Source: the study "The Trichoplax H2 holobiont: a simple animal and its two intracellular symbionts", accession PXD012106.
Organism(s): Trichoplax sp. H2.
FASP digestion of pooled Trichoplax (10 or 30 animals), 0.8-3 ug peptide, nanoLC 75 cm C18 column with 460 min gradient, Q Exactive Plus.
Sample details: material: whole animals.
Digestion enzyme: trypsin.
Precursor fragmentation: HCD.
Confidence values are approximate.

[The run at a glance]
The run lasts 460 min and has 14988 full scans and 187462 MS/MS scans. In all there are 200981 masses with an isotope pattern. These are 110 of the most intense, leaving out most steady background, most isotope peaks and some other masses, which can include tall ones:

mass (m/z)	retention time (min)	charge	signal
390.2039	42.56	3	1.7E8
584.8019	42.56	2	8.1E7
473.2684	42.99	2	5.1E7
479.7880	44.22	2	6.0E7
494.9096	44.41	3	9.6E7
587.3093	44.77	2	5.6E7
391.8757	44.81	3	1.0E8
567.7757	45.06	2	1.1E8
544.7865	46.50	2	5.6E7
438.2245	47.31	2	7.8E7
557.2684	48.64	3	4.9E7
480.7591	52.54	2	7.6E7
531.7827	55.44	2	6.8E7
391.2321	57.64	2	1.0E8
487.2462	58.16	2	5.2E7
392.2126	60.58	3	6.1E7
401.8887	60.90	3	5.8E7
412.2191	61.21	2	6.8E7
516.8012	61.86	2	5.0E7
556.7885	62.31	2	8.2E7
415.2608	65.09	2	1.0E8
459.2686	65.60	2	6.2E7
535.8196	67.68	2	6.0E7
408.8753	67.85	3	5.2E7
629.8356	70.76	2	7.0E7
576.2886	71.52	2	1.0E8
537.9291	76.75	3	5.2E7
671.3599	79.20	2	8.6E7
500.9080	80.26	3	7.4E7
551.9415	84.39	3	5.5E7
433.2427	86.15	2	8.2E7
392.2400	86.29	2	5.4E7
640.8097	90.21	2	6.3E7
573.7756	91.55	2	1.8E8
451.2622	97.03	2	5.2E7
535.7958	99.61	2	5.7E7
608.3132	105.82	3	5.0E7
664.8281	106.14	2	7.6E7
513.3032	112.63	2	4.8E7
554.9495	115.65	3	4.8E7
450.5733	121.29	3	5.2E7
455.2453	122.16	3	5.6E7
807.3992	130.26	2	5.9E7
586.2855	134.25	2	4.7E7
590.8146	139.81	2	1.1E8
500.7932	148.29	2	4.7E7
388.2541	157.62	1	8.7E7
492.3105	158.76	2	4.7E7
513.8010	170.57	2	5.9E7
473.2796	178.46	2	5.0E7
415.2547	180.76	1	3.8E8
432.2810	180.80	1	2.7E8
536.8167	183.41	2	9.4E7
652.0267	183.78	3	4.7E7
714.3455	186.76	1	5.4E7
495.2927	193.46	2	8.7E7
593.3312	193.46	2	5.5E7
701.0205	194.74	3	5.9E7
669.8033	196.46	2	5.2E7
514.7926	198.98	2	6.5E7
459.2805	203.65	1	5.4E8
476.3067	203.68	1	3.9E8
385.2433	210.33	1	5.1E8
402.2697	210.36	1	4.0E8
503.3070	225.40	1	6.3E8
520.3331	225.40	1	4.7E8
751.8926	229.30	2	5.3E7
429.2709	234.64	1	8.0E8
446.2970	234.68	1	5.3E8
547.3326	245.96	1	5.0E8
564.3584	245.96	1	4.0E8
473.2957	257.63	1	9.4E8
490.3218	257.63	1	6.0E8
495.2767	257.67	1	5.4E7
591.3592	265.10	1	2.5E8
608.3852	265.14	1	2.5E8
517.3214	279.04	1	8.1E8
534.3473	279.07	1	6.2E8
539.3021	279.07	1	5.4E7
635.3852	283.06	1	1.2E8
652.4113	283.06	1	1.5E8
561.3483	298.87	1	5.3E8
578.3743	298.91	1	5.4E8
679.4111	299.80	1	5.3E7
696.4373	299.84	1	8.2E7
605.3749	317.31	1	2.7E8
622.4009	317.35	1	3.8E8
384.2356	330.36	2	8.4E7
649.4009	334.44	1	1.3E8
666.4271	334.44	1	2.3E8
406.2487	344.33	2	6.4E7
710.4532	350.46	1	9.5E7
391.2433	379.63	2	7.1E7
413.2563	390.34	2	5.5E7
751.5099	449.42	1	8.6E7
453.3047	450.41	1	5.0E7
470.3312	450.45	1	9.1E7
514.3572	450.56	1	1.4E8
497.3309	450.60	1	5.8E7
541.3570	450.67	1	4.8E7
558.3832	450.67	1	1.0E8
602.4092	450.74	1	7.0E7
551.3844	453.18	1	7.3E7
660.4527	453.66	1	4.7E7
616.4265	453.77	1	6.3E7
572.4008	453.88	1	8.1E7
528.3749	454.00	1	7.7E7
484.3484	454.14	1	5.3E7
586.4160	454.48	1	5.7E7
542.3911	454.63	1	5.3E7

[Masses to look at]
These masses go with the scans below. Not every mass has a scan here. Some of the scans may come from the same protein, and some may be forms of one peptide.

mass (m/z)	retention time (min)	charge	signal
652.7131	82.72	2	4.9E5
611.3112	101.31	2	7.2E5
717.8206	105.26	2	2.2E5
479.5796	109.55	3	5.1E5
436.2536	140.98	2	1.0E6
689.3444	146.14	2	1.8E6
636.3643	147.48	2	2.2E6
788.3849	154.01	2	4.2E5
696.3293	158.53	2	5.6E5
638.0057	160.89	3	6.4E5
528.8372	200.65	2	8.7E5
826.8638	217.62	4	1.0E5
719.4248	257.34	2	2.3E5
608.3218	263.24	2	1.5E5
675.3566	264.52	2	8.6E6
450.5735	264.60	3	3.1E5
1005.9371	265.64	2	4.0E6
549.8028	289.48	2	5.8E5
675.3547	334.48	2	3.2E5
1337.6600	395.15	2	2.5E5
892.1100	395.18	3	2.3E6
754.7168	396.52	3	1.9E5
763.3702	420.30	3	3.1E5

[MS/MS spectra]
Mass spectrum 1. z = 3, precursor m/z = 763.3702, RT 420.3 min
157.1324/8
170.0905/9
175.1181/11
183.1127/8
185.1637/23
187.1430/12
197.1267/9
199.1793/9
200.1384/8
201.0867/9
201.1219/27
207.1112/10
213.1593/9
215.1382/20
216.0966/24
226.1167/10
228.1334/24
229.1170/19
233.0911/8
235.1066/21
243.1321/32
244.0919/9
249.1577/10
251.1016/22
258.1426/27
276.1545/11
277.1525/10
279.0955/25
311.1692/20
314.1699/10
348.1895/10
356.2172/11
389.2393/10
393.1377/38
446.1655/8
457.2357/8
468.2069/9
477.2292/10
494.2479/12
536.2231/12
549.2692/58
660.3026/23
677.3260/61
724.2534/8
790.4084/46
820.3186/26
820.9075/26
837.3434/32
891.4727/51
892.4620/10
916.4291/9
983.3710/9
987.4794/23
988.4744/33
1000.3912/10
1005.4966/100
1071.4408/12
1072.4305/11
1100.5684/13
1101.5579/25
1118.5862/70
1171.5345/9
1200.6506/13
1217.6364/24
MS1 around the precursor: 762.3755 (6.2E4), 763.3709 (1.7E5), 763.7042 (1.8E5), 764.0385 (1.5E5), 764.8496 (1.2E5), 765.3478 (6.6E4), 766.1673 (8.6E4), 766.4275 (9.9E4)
Matches:
1. YDNMAELYAVINTLQC(cam)LEK | 99%
Protein: Vacuolar protein sorting-associated protein 28 homolog (TRIADDRAFT_22070, B3RRJ1, Trichoplax adhaerens)
Ions assigned: 185.1637: internal VI-CO | 187.1430: internal TL-CO | 197.1267: internal TL-H2O | 200.1384: internal IN-CO | 201.0867: internal AE | 207.1112: internal YA-CO | 213.1593: internal VI | 215.1382: internal TL | 216.0966: internal NT | 228.1334: internal IN | 235.1066: internal YA | 243.1321: internal EL | 249.1577: internal LY-CO | 251.1016: a2 | 258.1426: y2-H2O | 276.1545: y2 | 277.1525: internal LY | 279.0955: b2 | 314.1699: internal AEL | 348.1895: internal LYA | 389.2393: y3 | 393.1377: b3 | 446.1655: internal NMAE | 457.2357: internal NTLQ | 477.2292: internal AELY | 494.2479: y8-H2O++ | 549.2692: y4 | 660.3026: y5-NH3 | 677.3260: y5 | 724.2534: b6 | 790.4084: y6 | 820.3186: b7-NH3 | 837.3434: b7 | 891.4727: y7 | 983.3710: b8-NH3 | 987.4794: y8-H2O | 988.4744: y8-NH3 | 1000.3912: b8 | 1005.4966: y8 | 1071.4408: b9 | 1100.5684: y9-H2O | 1101.5579: y9-NH3 | 1118.5862: y9 | 1217.6364: y10

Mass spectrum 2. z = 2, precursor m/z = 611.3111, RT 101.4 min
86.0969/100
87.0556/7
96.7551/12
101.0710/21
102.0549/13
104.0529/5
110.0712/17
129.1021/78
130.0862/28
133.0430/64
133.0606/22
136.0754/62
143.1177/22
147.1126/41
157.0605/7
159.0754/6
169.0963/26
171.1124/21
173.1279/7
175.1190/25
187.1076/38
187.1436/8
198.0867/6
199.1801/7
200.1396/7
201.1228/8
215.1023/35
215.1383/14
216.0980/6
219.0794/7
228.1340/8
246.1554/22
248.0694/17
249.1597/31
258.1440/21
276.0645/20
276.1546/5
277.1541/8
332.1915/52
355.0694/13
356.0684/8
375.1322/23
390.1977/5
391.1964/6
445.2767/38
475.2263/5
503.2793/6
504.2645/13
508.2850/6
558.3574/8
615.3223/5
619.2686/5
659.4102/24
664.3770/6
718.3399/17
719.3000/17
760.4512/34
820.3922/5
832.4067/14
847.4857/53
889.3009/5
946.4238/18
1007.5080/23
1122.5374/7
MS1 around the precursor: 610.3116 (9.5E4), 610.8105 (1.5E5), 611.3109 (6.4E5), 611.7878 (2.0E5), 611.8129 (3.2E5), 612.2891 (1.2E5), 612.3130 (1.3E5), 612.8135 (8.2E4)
Matches:
1. VDC(cam)STTILGQK | 99%
Protein: (S)-2-hydroxy-acid oxidase (TRIADDRAFT_50780, B3S6M3, Trichoplax adhaerens)
Ions assigned: 86.0969: immonium L/I | 101.0710: immonium Q | 129.1021: y1-H2O | 130.0862: y1-NH3 | 133.0430: immonium C(cam) | 143.1177: internal LG-CO | 147.1126: y1 | 171.1124: internal LG | 187.1076: a2 | 187.1436: internal TI-CO | 215.1023: b2 | 215.1383: internal TI | 248.0694: internal C(cam)S | 258.1440: y2-NH3 | 276.0645: internal DC(cam) | 332.1915: y3 | 375.1322: b3 | 445.2767: y4 | 504.2645: y9++ | 558.3574: y5 | 659.4102: y6 | 760.4512: y7 | 847.4857: y8 | 1007.5080: y9 | 1122.5374: y10

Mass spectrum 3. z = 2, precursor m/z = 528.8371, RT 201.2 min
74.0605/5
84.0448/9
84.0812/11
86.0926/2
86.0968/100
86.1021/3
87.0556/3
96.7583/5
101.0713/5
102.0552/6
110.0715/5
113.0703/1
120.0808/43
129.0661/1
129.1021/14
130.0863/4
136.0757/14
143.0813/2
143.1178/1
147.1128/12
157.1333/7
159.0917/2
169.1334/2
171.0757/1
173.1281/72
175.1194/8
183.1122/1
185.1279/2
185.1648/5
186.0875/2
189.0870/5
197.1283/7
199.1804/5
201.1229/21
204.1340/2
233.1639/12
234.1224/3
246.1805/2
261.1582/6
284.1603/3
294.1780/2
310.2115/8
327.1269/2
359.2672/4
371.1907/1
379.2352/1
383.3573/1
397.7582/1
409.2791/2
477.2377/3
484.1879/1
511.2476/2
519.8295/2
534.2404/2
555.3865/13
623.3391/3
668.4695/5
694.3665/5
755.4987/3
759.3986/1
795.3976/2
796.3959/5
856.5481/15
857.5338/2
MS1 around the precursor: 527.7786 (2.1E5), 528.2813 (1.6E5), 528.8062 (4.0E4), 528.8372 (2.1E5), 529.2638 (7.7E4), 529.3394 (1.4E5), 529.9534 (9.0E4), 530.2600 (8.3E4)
Matches:
1. SITSLPVIVK | 99%
Protein: (S)-2-hydroxy-acid oxidase (TRIADDRAFT_50780, B3S6M3, Trichoplax adhaerens)
Ions assigned: 74.0605: immonium T | 84.0812: immonium K-NH3 | 86.0968: immonium L/I | 129.1021: y1-H2O | 130.0863: y1-NH3 | 147.1128: y1 | 169.1334: internal PV-CO | 171.0757: internal TS-H2O | 173.1281: a2 | 183.1122: b2-H2O | 189.0870: internal TS | 197.1283: internal PV | 201.1229: b2 | 246.1805: y2 | 284.1603: b3-H2O | 310.2115: internal LPV | 359.2672: y3 | 371.1907: b4-H2O | 409.2791: internal PVIV | 519.8295: precursor-H2O++ | 555.3865: y5 | 668.4695: y6 | 755.4987: y7 | 856.5481: y8

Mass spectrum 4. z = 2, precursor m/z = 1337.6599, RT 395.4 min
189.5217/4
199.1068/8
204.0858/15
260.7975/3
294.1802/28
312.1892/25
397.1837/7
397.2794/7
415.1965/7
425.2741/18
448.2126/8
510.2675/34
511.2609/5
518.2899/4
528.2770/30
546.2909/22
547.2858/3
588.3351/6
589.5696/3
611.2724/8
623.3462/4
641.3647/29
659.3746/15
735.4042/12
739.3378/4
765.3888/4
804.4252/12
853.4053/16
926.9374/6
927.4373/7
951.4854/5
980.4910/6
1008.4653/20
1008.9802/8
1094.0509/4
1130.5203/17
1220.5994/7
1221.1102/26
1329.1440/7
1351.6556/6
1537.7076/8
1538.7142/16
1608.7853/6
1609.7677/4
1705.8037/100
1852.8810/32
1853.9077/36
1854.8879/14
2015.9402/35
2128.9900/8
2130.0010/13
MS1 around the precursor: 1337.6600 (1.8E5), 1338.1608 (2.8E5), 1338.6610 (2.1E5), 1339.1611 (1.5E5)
Matches:
1. SFPTLIYFPAGENKEQIQYSGER | 99%
Protein: Protein disulfide-isomerase (TRIADDRAFT_52862, B3RMN2, Trichoplax adhaerens)
Ions assigned: 199.1068: internal PT | 294.1802: internal PTL-H2O | 312.1892: internal PTL | 415.1965: b4-H2O | 425.2741: internal PTLI | 448.2126: y4 | 528.2770: b5-H2O | 546.2909: b5 | 588.3351: internal PTLIY | 611.2724: y5 | 641.3647: b6-H2O | 659.3746: b6 | 735.4042: internal PTLIYF | 739.3378: y6 | 804.4252: b7-H2O | 853.4053: y15++ | 926.9374: y16++ | 927.4373: y16++ isotope | 951.4854: b8-H2O | 980.4910: y8 | 1008.4653: y17++ | 1220.5994: y21++ | 1329.1440: precursor-NH3++ | 1351.6556: y11 | 1537.7076: y13 | 1608.7853: y14 | 1705.8037: y15 | 1852.8810: y16 | 2015.9402: y17 | 2128.9900: y18 | 2130.0010: y18 isotope

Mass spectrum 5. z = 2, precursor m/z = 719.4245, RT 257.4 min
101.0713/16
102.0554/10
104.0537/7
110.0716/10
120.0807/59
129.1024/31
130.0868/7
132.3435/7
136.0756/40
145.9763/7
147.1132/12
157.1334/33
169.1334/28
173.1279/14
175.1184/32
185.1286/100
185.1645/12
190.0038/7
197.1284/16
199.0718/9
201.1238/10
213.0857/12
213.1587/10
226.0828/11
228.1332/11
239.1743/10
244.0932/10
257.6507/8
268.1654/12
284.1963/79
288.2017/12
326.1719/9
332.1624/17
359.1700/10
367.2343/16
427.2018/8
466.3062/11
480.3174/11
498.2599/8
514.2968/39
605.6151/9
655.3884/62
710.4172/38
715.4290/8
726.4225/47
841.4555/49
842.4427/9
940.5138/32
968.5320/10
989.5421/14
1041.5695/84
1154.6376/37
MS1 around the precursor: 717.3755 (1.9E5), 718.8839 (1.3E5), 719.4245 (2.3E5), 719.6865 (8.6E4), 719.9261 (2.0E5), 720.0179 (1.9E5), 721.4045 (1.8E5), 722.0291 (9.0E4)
Matches:
1. ALVLTVDAPVLGNR | 99%
Protein: (S)-2-hydroxy-acid oxidase (TRIADDRAFT_50780, B3S6M3, Trichoplax adhaerens)
Ions assigned: 157.1334: a2 | 169.1334: internal PV-CO | 173.1279: internal TV-CO | 175.1184: y1 | 185.1286: b2 | 185.1645: internal LV-CO | 197.1284: internal PV | 201.1238: internal TV | 213.1587: internal LV | 268.1654: internal APV | 284.1963: b3 | 367.2343: internal PVLG | 480.3174: b5-H2O | 655.3884: y6 | 710.4172: precursor-H2O++ | 726.4225: y7 | 841.4555: y8 | 940.5138: y9 | 1041.5695: y10 | 1154.6376: y11

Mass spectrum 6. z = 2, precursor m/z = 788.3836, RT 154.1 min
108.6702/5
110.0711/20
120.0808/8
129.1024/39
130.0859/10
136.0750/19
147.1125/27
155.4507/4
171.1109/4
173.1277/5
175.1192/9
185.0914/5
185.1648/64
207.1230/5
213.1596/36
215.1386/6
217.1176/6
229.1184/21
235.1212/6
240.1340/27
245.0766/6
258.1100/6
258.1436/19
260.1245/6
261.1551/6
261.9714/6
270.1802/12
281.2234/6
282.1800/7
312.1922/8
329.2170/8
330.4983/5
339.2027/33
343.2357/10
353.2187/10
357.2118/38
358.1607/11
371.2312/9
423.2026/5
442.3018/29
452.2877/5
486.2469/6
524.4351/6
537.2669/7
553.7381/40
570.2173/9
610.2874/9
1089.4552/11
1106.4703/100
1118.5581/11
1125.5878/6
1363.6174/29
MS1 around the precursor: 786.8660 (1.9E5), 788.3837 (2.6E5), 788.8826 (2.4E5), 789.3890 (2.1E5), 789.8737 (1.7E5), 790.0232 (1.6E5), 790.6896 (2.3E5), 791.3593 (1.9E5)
Matches:
1. VLGSLPNNEDEFNK | 99%
Protein: Calcium channel flower (TRIADDRAFT_53141, B3RNE9, Trichoplax adhaerens)
Ions assigned: 120.0808: immonium F | 129.1024: y1-H2O | 130.0859: y1-NH3 | 147.1125: y1 | 171.1109: internal LG | 185.1648: a2 | 213.1596: b2 | 240.1340: internal LGS-H2O | 245.0766: internal ED | 258.1436: internal LGS | 261.1551: y2 | 270.1802: b3 | 329.2170: a4 | 339.2027: b4-H2O | 357.2118: b4 | 371.2312: internal LGSL | 452.2877: b5-H2O | 537.2669: y4 | 553.7381: y9++ | 570.2173: internal PNNED | 610.2874: y10++ | 1089.4552: y9-NH3 | 1106.4703: y9 | 1363.6174: y12

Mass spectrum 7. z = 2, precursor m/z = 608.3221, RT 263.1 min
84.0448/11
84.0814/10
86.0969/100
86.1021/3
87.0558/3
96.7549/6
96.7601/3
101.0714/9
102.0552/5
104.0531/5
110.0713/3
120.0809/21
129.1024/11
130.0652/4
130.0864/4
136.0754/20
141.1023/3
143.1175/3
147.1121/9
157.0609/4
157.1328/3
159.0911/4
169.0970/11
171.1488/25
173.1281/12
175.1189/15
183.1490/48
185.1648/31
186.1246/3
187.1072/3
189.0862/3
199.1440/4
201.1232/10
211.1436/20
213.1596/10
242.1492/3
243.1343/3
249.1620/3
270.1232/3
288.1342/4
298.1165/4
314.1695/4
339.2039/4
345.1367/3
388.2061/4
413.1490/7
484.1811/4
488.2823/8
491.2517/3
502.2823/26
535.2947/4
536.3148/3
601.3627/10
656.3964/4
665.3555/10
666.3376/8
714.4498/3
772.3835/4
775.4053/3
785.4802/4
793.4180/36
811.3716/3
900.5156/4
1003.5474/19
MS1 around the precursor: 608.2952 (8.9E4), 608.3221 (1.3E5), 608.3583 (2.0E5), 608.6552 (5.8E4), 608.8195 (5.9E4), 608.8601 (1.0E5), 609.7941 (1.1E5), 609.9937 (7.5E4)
Matches:
1. EWDALLLAER | 99%
Protein: Glutathione synthetase (TRIADDRAFT_52594, B3RJE3, Trichoplax adhaerens)
Ions assigned: 84.0448: immonium E-H2O | 86.0969: immonium L/I | 102.0552: a1 | 159.0911: immonium W | 175.1189: y1 | 288.1342: a2 | 298.1165: b2-H2O | 314.1695: internal LAE | 413.1490: b3-H2O | 484.1811: b4-H2O | 488.2823: y4 | 601.3627: y5 | 714.4498: y6 | 785.4802: y7 | 900.5156: y8

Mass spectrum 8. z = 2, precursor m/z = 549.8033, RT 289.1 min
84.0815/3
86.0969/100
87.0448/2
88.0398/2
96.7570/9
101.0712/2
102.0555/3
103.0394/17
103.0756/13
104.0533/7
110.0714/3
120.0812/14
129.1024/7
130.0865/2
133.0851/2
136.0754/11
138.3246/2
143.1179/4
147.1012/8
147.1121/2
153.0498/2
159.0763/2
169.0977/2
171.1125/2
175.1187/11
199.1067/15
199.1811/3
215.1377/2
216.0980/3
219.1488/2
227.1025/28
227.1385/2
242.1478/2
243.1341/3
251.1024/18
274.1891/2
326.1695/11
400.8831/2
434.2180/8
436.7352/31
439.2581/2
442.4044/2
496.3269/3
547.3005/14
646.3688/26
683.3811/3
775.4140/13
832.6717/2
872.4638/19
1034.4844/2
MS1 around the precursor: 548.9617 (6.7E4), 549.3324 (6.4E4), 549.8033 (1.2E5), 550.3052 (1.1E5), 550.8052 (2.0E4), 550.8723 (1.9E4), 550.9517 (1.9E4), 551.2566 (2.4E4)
Matches:
1. (ac)-ALPEVIC(cam)VR | 99%
Protein: (S)-2-hydroxy-acid oxidase (TRIADDRAFT_50780, B3S6M3, Trichoplax adhaerens)
Ions assigned: 86.0969: immonium L/I | 102.0555: immonium E | 175.1187: y1 | 199.1067: internal PE-CO | 227.1025: internal PE | 227.1385: b2 | 274.1891: y2 | 326.1695: internal PEV | 434.2180: y3 | 436.7352: y7++ | 547.3005: y4 | 646.3688: y5 | 775.4140: y6 | 872.4638: y7

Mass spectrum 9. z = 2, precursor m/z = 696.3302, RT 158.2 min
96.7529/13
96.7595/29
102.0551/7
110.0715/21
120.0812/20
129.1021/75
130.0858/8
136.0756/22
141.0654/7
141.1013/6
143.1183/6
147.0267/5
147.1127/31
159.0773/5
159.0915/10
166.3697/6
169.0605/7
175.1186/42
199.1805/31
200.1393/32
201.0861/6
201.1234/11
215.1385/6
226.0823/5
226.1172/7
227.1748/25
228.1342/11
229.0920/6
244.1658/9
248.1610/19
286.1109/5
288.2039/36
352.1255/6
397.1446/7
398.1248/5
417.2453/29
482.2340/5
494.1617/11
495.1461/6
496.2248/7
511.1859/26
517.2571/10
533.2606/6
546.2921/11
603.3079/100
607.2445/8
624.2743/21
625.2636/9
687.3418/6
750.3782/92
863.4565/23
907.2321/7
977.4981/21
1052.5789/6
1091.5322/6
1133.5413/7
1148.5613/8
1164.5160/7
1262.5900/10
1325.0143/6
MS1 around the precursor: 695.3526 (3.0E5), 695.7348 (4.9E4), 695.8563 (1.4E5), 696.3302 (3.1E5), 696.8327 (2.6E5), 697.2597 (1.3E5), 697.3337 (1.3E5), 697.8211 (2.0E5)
Matches:
1. EGGGNNLFGEEIR | 99%
Protein: Glutathione synthetase (TRIADDRAFT_52594, B3RJE3, Trichoplax adhaerens)
Ions assigned: 102.0551: a1 | 120.0812: immonium F | 159.0773: a2 | 169.0605: b2-H2O | 175.1186: y1 | 200.1393: internal NL-CO | 226.0823: b3-H2O | 228.1342: internal NL | 229.0920: internal NN | 288.2039: y2 | 397.1446: b5-H2O | 398.1248: b5-NH3 | 417.2453: y3 | 511.1859: b6-H2O | 546.2921: y4 | 603.3079: y5 | 624.2743: b7-H2O | 625.2636: b7-NH3 | 750.3782: y6 | 863.4565: y7 | 977.4981: y8 | 1091.5322: y9 | 1148.5613: y10 | 1262.5900: y12

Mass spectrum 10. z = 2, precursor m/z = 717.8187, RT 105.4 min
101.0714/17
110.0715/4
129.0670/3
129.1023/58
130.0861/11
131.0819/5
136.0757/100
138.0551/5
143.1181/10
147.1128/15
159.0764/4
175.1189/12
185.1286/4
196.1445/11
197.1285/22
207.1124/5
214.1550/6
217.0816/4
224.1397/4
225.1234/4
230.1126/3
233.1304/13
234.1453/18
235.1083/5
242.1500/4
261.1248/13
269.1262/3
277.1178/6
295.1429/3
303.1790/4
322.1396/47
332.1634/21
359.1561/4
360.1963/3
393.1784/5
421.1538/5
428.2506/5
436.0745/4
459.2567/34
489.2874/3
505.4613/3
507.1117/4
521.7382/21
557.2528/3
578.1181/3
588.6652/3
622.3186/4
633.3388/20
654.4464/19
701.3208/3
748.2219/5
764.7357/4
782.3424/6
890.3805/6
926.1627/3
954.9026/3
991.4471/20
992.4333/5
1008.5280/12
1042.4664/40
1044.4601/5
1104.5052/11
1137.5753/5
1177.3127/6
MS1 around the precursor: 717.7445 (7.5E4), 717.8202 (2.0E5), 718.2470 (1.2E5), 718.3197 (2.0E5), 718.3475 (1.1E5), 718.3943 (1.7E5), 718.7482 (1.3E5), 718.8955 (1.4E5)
Matches:
1. SAYAPYC(cam)YPSQK | 99%
Protein: Glutathione synthetase (TRIADDRAFT_52594, B3RJE3, Trichoplax adhaerens)
Ions assigned: 101.0714: immonium Q | 129.1023: y1-H2O | 130.0861: y1-NH3 | 131.0819: a2 | 136.0757: immonium Y | 147.1128: y1 | 159.0764: b2 | 207.1124: internal AY-CO | 233.1304: internal PY-CO | 235.1083: internal AY | 261.1248: internal PY | 322.1396: b3 | 332.1634: internal YAP | 393.1784: b4 | 421.1538: internal PYC(cam) | 459.2567: y4 | 521.7382: y8++ | 557.2528: y9++ | 622.3186: y5 | 782.3424: y6 | 1042.4664: y8

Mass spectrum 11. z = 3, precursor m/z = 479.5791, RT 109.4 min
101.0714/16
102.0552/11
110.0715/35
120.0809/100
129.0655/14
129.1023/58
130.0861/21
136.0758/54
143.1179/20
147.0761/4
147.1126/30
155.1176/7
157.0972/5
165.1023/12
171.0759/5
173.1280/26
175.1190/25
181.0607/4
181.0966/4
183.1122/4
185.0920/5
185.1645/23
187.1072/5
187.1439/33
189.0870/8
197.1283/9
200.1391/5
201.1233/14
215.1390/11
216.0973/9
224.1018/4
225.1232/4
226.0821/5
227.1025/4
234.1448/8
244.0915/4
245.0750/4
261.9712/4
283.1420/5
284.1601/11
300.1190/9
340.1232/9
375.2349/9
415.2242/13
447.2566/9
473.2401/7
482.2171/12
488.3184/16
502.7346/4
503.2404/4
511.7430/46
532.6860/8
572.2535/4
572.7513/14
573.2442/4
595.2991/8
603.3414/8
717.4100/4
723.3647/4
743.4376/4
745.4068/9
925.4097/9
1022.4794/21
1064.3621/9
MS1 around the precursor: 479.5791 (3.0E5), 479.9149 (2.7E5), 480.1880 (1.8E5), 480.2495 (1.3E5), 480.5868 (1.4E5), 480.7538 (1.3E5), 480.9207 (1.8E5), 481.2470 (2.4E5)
Matches:
1. LSTLPSDFEGKDK | 99%
Protein: Vacuolar protein sorting-associated protein 28 homolog (TRIADDRAFT_22070, B3RRJ1, Trichoplax adhaerens)
Ions assigned: 102.0552: immonium E | 120.0809: immonium F | 129.1023: y1-H2O | 130.0861: y1-NH3 | 147.1126: y1 | 173.1280: a2 | 183.1122: b2-H2O | 187.1072: y3-NH3++ | 201.1233: b2 | 284.1601: b3-H2O | 300.1190: internal PSD | 447.2566: y4 | 502.7346: y9-H2O++ | 503.2404: y9-H2O++ isotope | 511.7430: y9++ | 723.3647: y6 | 1022.4794: y9

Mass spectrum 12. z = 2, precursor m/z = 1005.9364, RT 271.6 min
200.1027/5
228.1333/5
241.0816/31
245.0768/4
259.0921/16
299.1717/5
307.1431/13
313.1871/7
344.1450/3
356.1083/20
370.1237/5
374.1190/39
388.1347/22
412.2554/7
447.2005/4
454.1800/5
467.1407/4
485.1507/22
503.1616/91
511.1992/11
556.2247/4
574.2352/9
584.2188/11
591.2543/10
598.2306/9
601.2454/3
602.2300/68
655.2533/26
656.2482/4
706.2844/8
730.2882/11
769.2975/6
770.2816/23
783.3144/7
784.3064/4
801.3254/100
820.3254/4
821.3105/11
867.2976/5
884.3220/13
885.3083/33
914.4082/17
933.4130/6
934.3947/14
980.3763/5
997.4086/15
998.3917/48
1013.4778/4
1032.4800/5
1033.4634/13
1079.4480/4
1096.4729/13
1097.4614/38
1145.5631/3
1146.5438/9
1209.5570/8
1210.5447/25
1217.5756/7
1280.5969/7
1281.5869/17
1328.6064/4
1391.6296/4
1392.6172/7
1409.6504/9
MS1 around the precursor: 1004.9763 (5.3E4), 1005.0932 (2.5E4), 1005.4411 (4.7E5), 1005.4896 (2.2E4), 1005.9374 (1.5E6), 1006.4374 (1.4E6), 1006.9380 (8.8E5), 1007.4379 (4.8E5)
Matches: no confident match

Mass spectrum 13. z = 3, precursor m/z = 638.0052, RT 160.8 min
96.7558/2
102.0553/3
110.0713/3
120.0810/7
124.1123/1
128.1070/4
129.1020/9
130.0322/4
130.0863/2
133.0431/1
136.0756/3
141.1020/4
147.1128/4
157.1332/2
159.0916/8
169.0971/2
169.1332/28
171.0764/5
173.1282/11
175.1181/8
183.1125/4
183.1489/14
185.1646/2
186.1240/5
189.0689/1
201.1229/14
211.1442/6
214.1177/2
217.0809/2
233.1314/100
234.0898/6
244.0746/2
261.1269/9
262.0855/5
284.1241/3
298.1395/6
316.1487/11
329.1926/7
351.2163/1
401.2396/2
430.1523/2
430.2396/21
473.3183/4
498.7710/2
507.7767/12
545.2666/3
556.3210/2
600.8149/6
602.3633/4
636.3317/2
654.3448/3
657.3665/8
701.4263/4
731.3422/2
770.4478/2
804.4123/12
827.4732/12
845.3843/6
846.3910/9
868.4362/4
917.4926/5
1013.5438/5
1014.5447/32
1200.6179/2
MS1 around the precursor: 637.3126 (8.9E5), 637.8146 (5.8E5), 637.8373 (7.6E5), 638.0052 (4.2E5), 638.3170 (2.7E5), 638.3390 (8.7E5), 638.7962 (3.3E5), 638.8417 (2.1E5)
Matches:
1. LPSTELAPGESEVEGLKR | 90%
Protein: Cleavage and polyadenylation specificity factor subunit 5 (TRIADDRAFT_64225, B3S6Q6, Trichoplax adhaerens)
Ions assigned: 102.0553: immonium E | 175.1181: y1 | 183.1489: a2 | 211.1442: b2 | 351.2163: y6++ | 473.3183: y4 | 600.8149: y11++ | 602.3633: y5 | 636.3317: y12++ | 701.4263: y6 | 917.4926: y8 | 1200.6179: y11
Probably co-isolated: C(cam)TWGITVQPGR [z=2] - 262.0855: b2 | 329.1926: y3 | 556.3210: y5 | 657.3665: y6 | 770.4478: y7 | 827.4732: y8 | 1013.5438: y9

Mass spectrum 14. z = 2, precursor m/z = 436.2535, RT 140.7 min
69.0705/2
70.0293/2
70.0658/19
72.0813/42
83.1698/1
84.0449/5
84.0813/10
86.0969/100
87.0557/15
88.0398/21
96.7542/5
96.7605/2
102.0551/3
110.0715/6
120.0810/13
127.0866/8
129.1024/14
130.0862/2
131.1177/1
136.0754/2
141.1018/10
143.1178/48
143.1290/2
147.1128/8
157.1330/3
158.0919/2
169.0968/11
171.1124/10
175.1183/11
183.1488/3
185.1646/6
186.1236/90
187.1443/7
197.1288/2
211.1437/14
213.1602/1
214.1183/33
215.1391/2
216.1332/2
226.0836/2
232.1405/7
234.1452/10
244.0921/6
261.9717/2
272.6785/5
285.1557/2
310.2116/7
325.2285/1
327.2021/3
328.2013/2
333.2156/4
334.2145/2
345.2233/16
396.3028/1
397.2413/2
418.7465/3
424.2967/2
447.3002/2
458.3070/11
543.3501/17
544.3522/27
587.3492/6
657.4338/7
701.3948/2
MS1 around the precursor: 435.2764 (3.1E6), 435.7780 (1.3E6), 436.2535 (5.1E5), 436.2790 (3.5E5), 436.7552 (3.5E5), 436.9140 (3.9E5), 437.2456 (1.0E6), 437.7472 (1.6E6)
Matches:
1. GLNEILGR | 99%
Protein: Cleavage and polyadenylation specificity factor subunit 5 (TRIADDRAFT_64225, B3S6Q6, Trichoplax adhaerens)
Ions assigned: 84.0449: immonium E-H2O | 86.0969: immonium L/I | 87.0557: immonium N | 102.0551: immonium E | 143.1178: a2 | 158.0919: y1-NH3 | 171.1124: b2 | 175.1183: y1 | 232.1405: y2 | 285.1557: b3 | 345.2233: y3 | 458.3070: y4 | 587.3492: y5 | 701.3948: y6

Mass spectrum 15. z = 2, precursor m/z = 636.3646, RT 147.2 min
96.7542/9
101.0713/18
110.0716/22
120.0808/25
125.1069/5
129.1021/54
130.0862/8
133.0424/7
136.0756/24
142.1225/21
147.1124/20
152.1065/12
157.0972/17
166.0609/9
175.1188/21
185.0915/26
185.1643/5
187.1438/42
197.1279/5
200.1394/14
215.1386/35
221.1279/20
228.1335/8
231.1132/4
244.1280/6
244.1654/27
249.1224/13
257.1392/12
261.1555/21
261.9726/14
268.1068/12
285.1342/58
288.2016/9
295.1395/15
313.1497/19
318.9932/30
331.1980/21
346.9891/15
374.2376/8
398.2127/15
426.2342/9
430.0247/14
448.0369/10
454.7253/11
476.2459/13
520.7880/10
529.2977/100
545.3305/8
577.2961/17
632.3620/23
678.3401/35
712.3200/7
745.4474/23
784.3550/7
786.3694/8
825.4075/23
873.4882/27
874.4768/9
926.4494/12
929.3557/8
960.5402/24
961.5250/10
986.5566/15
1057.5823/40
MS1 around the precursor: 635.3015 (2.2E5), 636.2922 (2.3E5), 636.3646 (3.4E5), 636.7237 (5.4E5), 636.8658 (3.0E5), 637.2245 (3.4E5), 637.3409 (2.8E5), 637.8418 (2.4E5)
Matches:
1. LTPSQLSTISPK | 99%
Protein: Glutathione synthetase (TRIADDRAFT_52594, B3RJE3, Trichoplax adhaerens)
Ions assigned: 101.0713: immonium Q | 129.1021: y1-H2O | 130.0862: y1-NH3 | 147.1124: y1 | 187.1438: a2 | 197.1279: b2-H2O | 215.1386: b2 | 244.1654: y2 | 295.1395: internal PSQ-H2O | 313.1497: internal PSQ | 331.1980: y3 | 426.2342: internal PSQL | 520.7880: y10-NH3++ | 529.2977: y10++ | 545.3305: y5 | 632.3620: y6 | 745.4474: y7 | 960.5402: y9 | 1057.5823: y10

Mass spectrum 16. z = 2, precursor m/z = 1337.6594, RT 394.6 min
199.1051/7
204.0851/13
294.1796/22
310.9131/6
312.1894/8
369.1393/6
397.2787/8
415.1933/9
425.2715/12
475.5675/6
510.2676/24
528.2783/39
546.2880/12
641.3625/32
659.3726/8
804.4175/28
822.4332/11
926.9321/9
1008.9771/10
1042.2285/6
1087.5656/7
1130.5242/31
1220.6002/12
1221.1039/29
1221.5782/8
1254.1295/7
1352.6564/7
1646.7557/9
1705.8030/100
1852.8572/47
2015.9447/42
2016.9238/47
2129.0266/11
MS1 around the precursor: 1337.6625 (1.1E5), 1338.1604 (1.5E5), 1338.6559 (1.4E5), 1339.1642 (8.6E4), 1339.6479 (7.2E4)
The same precursor as scan 4. Recurring here: scan 4's b5, b6, y15, y16, y16++, y17, y18 and y21++.
Matches:
1. SFPTLIYFPAGENKEQIQYSGER | 60%
2. other | 40%
Protein: Protein disulfide-isomerase (TRIADDRAFT_52862, B3RMN2, Trichoplax adhaerens), if the peptide is right
Ions assigned: 199.1051: internal PT | 294.1796: internal PTL-H2O | 312.1894: internal PTL | 415.1933: b4-H2O | 425.2715: internal PTLI | 528.2783: b5-H2O | 546.2880: b5 | 641.3625: b6-H2O | 659.3726: b6 | 804.4175: b7-H2O | 822.4332: b7 | 926.9321: y16++ | 1220.6002: y21++ | 1221.1039: y21++ isotope | 1705.8030: y15 | 1852.8572: y16 | 2015.9447: y17 | 2129.0266: y18

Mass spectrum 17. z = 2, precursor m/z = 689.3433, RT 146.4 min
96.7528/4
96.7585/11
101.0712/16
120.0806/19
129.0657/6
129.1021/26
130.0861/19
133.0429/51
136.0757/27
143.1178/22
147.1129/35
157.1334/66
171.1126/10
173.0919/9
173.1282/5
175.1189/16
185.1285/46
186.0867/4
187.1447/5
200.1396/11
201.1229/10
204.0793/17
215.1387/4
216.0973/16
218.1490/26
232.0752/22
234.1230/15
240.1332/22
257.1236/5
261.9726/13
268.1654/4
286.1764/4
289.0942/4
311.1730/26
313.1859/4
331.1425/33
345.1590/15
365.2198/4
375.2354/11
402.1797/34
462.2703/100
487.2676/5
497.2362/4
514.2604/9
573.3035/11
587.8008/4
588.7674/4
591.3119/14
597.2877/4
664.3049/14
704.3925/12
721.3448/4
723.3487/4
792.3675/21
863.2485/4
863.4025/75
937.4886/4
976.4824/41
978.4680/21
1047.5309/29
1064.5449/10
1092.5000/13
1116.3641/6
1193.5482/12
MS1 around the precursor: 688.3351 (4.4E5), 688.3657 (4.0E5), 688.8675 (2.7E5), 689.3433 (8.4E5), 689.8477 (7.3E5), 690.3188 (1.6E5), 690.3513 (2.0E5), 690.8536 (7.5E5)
Matches:
1. IATNNC(cam)LEPFAK | 99%
Protein: Glutathione synthetase (TRIADDRAFT_52594, B3RJE3, Trichoplax adhaerens)
Ions assigned: 120.0806: immonium F | 129.1021: y1-H2O | 130.0861: y1-NH3 | 133.0429: immonium C(cam) | 147.1129: y1 | 157.1334: a2 | 185.1285: b2 | 200.1396: y2-H2O | 201.1229: y2-NH3 | 218.1490: y2 | 268.1654: b3-H2O | 286.1764: b3 | 365.2198: y3 | 462.2703: y4 | 497.2362: b5-NH3 | 514.2604: b5 | 573.3035: y5-H2O | 588.7674: y10-NH3++ | 591.3119: y5 | 597.2877: y10++ | 704.3925: y6 | 978.4680: y8 | 1092.5000: y9 | 1193.5482: y10

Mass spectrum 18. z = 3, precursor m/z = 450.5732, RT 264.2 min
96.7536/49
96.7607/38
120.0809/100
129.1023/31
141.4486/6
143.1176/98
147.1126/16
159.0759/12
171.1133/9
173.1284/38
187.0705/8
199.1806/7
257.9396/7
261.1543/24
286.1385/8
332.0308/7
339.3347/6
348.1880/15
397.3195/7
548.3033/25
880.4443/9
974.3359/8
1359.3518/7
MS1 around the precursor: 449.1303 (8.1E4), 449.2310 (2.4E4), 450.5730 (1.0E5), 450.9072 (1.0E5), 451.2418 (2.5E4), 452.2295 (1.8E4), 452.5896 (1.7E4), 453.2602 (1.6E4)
Matches:
1. GLDALANFVTSGGK | 99%
Protein: Protein disulfide-isomerase (TRIADDRAFT_52862, B3RMN2, Trichoplax adhaerens)
Ions assigned: 120.0809: immonium F | 129.1023: y1-H2O | 143.1176: a2 | 147.1126: y1 | 159.0759: internal DA-CO | 171.1133: b2 | 187.0705: internal DA | 261.1543: y3 | 286.1385: b3 | 348.1880: y4 | 548.3033: y6 | 880.4443: y9

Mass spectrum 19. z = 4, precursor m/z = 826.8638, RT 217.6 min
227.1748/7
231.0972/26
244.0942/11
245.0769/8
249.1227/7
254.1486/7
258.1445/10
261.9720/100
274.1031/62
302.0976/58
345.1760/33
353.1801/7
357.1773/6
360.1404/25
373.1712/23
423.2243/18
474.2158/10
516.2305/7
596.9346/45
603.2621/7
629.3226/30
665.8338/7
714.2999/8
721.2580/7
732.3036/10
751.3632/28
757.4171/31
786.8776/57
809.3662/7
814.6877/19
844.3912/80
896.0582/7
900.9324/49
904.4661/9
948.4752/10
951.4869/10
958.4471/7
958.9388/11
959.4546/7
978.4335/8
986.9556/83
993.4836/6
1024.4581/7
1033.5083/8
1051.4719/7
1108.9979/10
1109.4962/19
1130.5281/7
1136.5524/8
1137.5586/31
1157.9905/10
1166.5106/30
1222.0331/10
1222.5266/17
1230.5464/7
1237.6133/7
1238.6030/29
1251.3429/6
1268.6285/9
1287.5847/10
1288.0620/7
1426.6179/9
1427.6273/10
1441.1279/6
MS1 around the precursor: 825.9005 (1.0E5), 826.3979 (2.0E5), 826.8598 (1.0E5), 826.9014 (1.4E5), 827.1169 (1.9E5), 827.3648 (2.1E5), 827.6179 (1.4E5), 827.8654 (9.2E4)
Matches:
1. SEGVTEELQDDEGDIDAGDEAKEDKPRDEL | 99%
Protein: Protein disulfide-isomerase (TRIADDRAFT_52862, B3RMN2, Trichoplax adhaerens)
Ions assigned: 231.0972: internal TE | 244.0942: internal QD | 245.0769: internal DE | 258.1445: internal KE | 274.1031: b3 | 345.1760: a4 | 357.1773: internal LQD | 360.1404: internal TEE | 373.1712: b4 | 474.2158: b5 | 603.2621: b6 | 629.3226: y5 | 714.2999: b7-H2O | 732.3036: b7 | 751.3632: y13++ | 757.4171: y6 | 786.8776: y14++ | 844.3912: y15++ | 900.9324: y16++ | 958.4471: y17++ | 978.4335: y18-NH3++ | 986.9556: y18++ | 1051.4719: y19++ | 1108.9979: y20++ | 1109.4962: y20++ isotope | 1157.9905: y21-NH3++ | 1166.5106: y21++ | 1222.0331: y22-NH3++ | 1222.5266: y22-NH3++ isotope | 1230.5464: y22++
Probably co-isolated: DADLTDANATAAVFEK [z=2] - 302.0976: b3 | 423.2243: y3 | 516.2305: b5 | 1136.5524: y11

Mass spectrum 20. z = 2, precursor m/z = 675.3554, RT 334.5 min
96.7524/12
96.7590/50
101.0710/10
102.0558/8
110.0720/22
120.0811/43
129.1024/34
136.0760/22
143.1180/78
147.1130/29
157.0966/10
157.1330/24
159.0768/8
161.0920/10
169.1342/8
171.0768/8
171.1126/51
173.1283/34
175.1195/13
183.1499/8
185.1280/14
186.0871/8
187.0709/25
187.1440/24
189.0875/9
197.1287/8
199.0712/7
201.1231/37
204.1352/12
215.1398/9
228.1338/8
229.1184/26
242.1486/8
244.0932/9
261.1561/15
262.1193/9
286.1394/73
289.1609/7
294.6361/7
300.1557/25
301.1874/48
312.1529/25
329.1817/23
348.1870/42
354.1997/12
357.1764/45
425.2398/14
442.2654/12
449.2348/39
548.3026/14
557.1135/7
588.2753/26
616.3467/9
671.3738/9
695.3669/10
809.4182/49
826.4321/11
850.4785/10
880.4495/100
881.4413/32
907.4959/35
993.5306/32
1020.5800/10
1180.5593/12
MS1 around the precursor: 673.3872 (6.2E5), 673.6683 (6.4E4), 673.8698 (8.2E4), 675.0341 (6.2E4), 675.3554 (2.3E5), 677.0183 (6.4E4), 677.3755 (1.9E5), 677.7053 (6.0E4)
Same neutral mass as scan 18, in a different charge state, but 70 min later. Recurring here: scan 18's b2, b3, y1, y3, y4, y6 and y9.
Matches:
1. GLDALANFVTSGGK | 99%
Protein: Protein disulfide-isomerase (TRIADDRAFT_52862, B3RMN2, Trichoplax adhaerens)
Ions assigned: 120.0811: immonium F | 129.1024: y1-H2O | 143.1180: a2 | 147.1130: y1 | 157.1330: internal AL-CO | 159.0768: internal DA-CO | 161.0920: internal TS-CO | 171.0768: internal TS-H2O | 171.1126: b2 | 173.1283: internal VT-CO | 185.1280: internal AL | 186.0871: internal AN | 187.0709: internal DA | 189.0875: internal TS | 201.1231: internal VT | 204.1352: y2 | 229.1184: internal LD | 261.1561: y3 | 262.1193: internal NF | 286.1394: b3 | 300.1557: internal LDA | 329.1817: a4 | 348.1870: y4 | 357.1764: b4 | 449.2348: y5 | 548.3026: y6 | 695.3669: y7 | 809.4182: y8 | 880.4495: y9 | 993.5306: y10

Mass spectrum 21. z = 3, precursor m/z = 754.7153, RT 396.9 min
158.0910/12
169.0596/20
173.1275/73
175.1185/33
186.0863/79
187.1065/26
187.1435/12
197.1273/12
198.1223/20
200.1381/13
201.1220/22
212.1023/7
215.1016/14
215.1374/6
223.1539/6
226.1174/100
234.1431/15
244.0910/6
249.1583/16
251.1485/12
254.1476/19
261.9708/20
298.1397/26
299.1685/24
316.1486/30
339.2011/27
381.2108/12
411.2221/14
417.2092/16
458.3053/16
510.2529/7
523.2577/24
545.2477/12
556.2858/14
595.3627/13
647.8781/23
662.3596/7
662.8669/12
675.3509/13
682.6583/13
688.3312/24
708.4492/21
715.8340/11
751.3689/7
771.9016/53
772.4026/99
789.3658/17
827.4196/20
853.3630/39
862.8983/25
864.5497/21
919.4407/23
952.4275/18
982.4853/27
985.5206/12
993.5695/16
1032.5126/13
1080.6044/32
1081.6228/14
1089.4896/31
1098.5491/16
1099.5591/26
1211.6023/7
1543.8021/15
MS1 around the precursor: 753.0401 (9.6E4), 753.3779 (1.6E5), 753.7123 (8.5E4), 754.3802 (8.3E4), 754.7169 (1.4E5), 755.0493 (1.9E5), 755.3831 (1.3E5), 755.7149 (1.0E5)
Matches: unknown

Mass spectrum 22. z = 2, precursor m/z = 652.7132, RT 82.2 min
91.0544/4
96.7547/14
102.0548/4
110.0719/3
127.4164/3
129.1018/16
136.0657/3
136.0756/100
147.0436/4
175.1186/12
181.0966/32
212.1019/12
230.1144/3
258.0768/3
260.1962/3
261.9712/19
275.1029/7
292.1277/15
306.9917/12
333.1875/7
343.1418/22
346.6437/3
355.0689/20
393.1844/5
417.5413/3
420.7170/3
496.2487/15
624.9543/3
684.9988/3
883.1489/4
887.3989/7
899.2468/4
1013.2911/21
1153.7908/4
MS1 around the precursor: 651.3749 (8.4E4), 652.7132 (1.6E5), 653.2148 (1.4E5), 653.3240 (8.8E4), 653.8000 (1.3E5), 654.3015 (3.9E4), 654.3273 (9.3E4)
Matches: unidentified

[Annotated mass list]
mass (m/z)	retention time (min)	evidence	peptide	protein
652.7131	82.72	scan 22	unknown	-
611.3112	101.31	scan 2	VDC(cam)STTILGQK	(S)-2-hydroxy-acid oxidase (B3S6M3)
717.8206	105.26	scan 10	SAYAPYC(cam)YPSQK	Glutathione synthetase (B3RJE3)
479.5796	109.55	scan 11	LSTLPSDFEGKDK	Vacuolar protein sorting-associated protein 28 homolog (B3RRJ1)
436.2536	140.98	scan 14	GLNEILGR	Cleavage and polyadenylation specificity factor subunit 5 (B3S6Q6)
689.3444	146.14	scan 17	IATNNC(cam)LEPFAK	Glutathione synthetase (B3RJE3)
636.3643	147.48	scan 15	LTPSQLSTISPK	Glutathione synthetase (B3RJE3)
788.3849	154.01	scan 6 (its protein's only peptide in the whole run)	VLGSLPNNEDEFNK	Calcium channel flower (B3RNE9) (rests on one peptide)
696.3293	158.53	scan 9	EGGGNNLFGEEIR	Glutathione synthetase (B3RJE3)
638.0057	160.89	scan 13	LPSTELAPGESEVEGLKR	Cleavage and polyadenylation specificity factor subunit 5 (B3S6Q6)
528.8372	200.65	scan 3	SITSLPVIVK	(S)-2-hydroxy-acid oxidase (B3S6M3)
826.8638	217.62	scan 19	SEGVTEELQDDEGDIDAGDEAKEDKPRDEL	Protein disulfide-isomerase (B3RMN2)
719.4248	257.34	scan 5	ALVLTVDAPVLGNR	(S)-2-hydroxy-acid oxidase (B3S6M3)
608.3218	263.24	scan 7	EWDALLLAER	Glutathione synthetase (B3RJE3)
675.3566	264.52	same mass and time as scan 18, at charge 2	GLDALANFVTSGGK	Protein disulfide-isomerase (B3RMN2)
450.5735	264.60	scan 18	GLDALANFVTSGGK	Protein disulfide-isomerase (B3RMN2)
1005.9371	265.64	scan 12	unknown	-
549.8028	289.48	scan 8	(ac)-ALPEVIC(cam)VR	(S)-2-hydroxy-acid oxidase (B3S6M3)
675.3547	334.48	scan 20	GLDALANFVTSGGK	Protein disulfide-isomerase (B3RMN2)
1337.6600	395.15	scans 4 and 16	SFPTLIYFPAGENKEQIQYSGER	Protein disulfide-isomerase (B3RMN2)
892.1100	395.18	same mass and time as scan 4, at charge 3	SFPTLIYFPAGENKEQIQYSGER	Protein disulfide-isomerase (B3RMN2)
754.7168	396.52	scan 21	unknown	-
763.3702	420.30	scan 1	YDNMAELYAVINTLQC(cam)LEK	Vacuolar protein sorting-associated protein 28 homolog (B3RRJ1)

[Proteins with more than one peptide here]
- Scans 1 and 11: 2 peptides of Vacuolar protein sorting-associated protein 28 homolog (TRIADDRAFT_22070, B3RRJ1, Trichoplax adhaerens). These scans cover residues 30-48 and 161-173 of its 216 residues.
- Scans 2, 3, 5 and 8: 4 peptides of (S)-2-hydroxy-acid oxidase (TRIADDRAFT_50780, B3S6M3, Trichoplax adhaerens). These scans cover residues 2-10, 61-71, 155-168 and 226-235 of its 368 residues.
- Scans 4, 18, 19 and 20: 3 peptides of Protein disulfide-isomerase (TRIADDRAFT_52862, B3RMN2, Trichoplax adhaerens). These scans cover residues 421-457 and 462-491 of its 491 residues. Scan 16 may belong here too.
- Scans 7, 9, 10, 15 and 17: 5 peptides of Glutathione synthetase (TRIADDRAFT_52594, B3RJE3, Trichoplax adhaerens). These scans cover residues 10-21, 182-193, 273-294 and 372-384 of its 480 residues.
- Scans 13 and 14: 2 peptides of Cleavage and polyadenylation specificity factor subunit 5 (TRIADDRAFT_64225, B3S6Q6, Trichoplax adhaerens). These scans cover residues 53-78 of its 174 residues.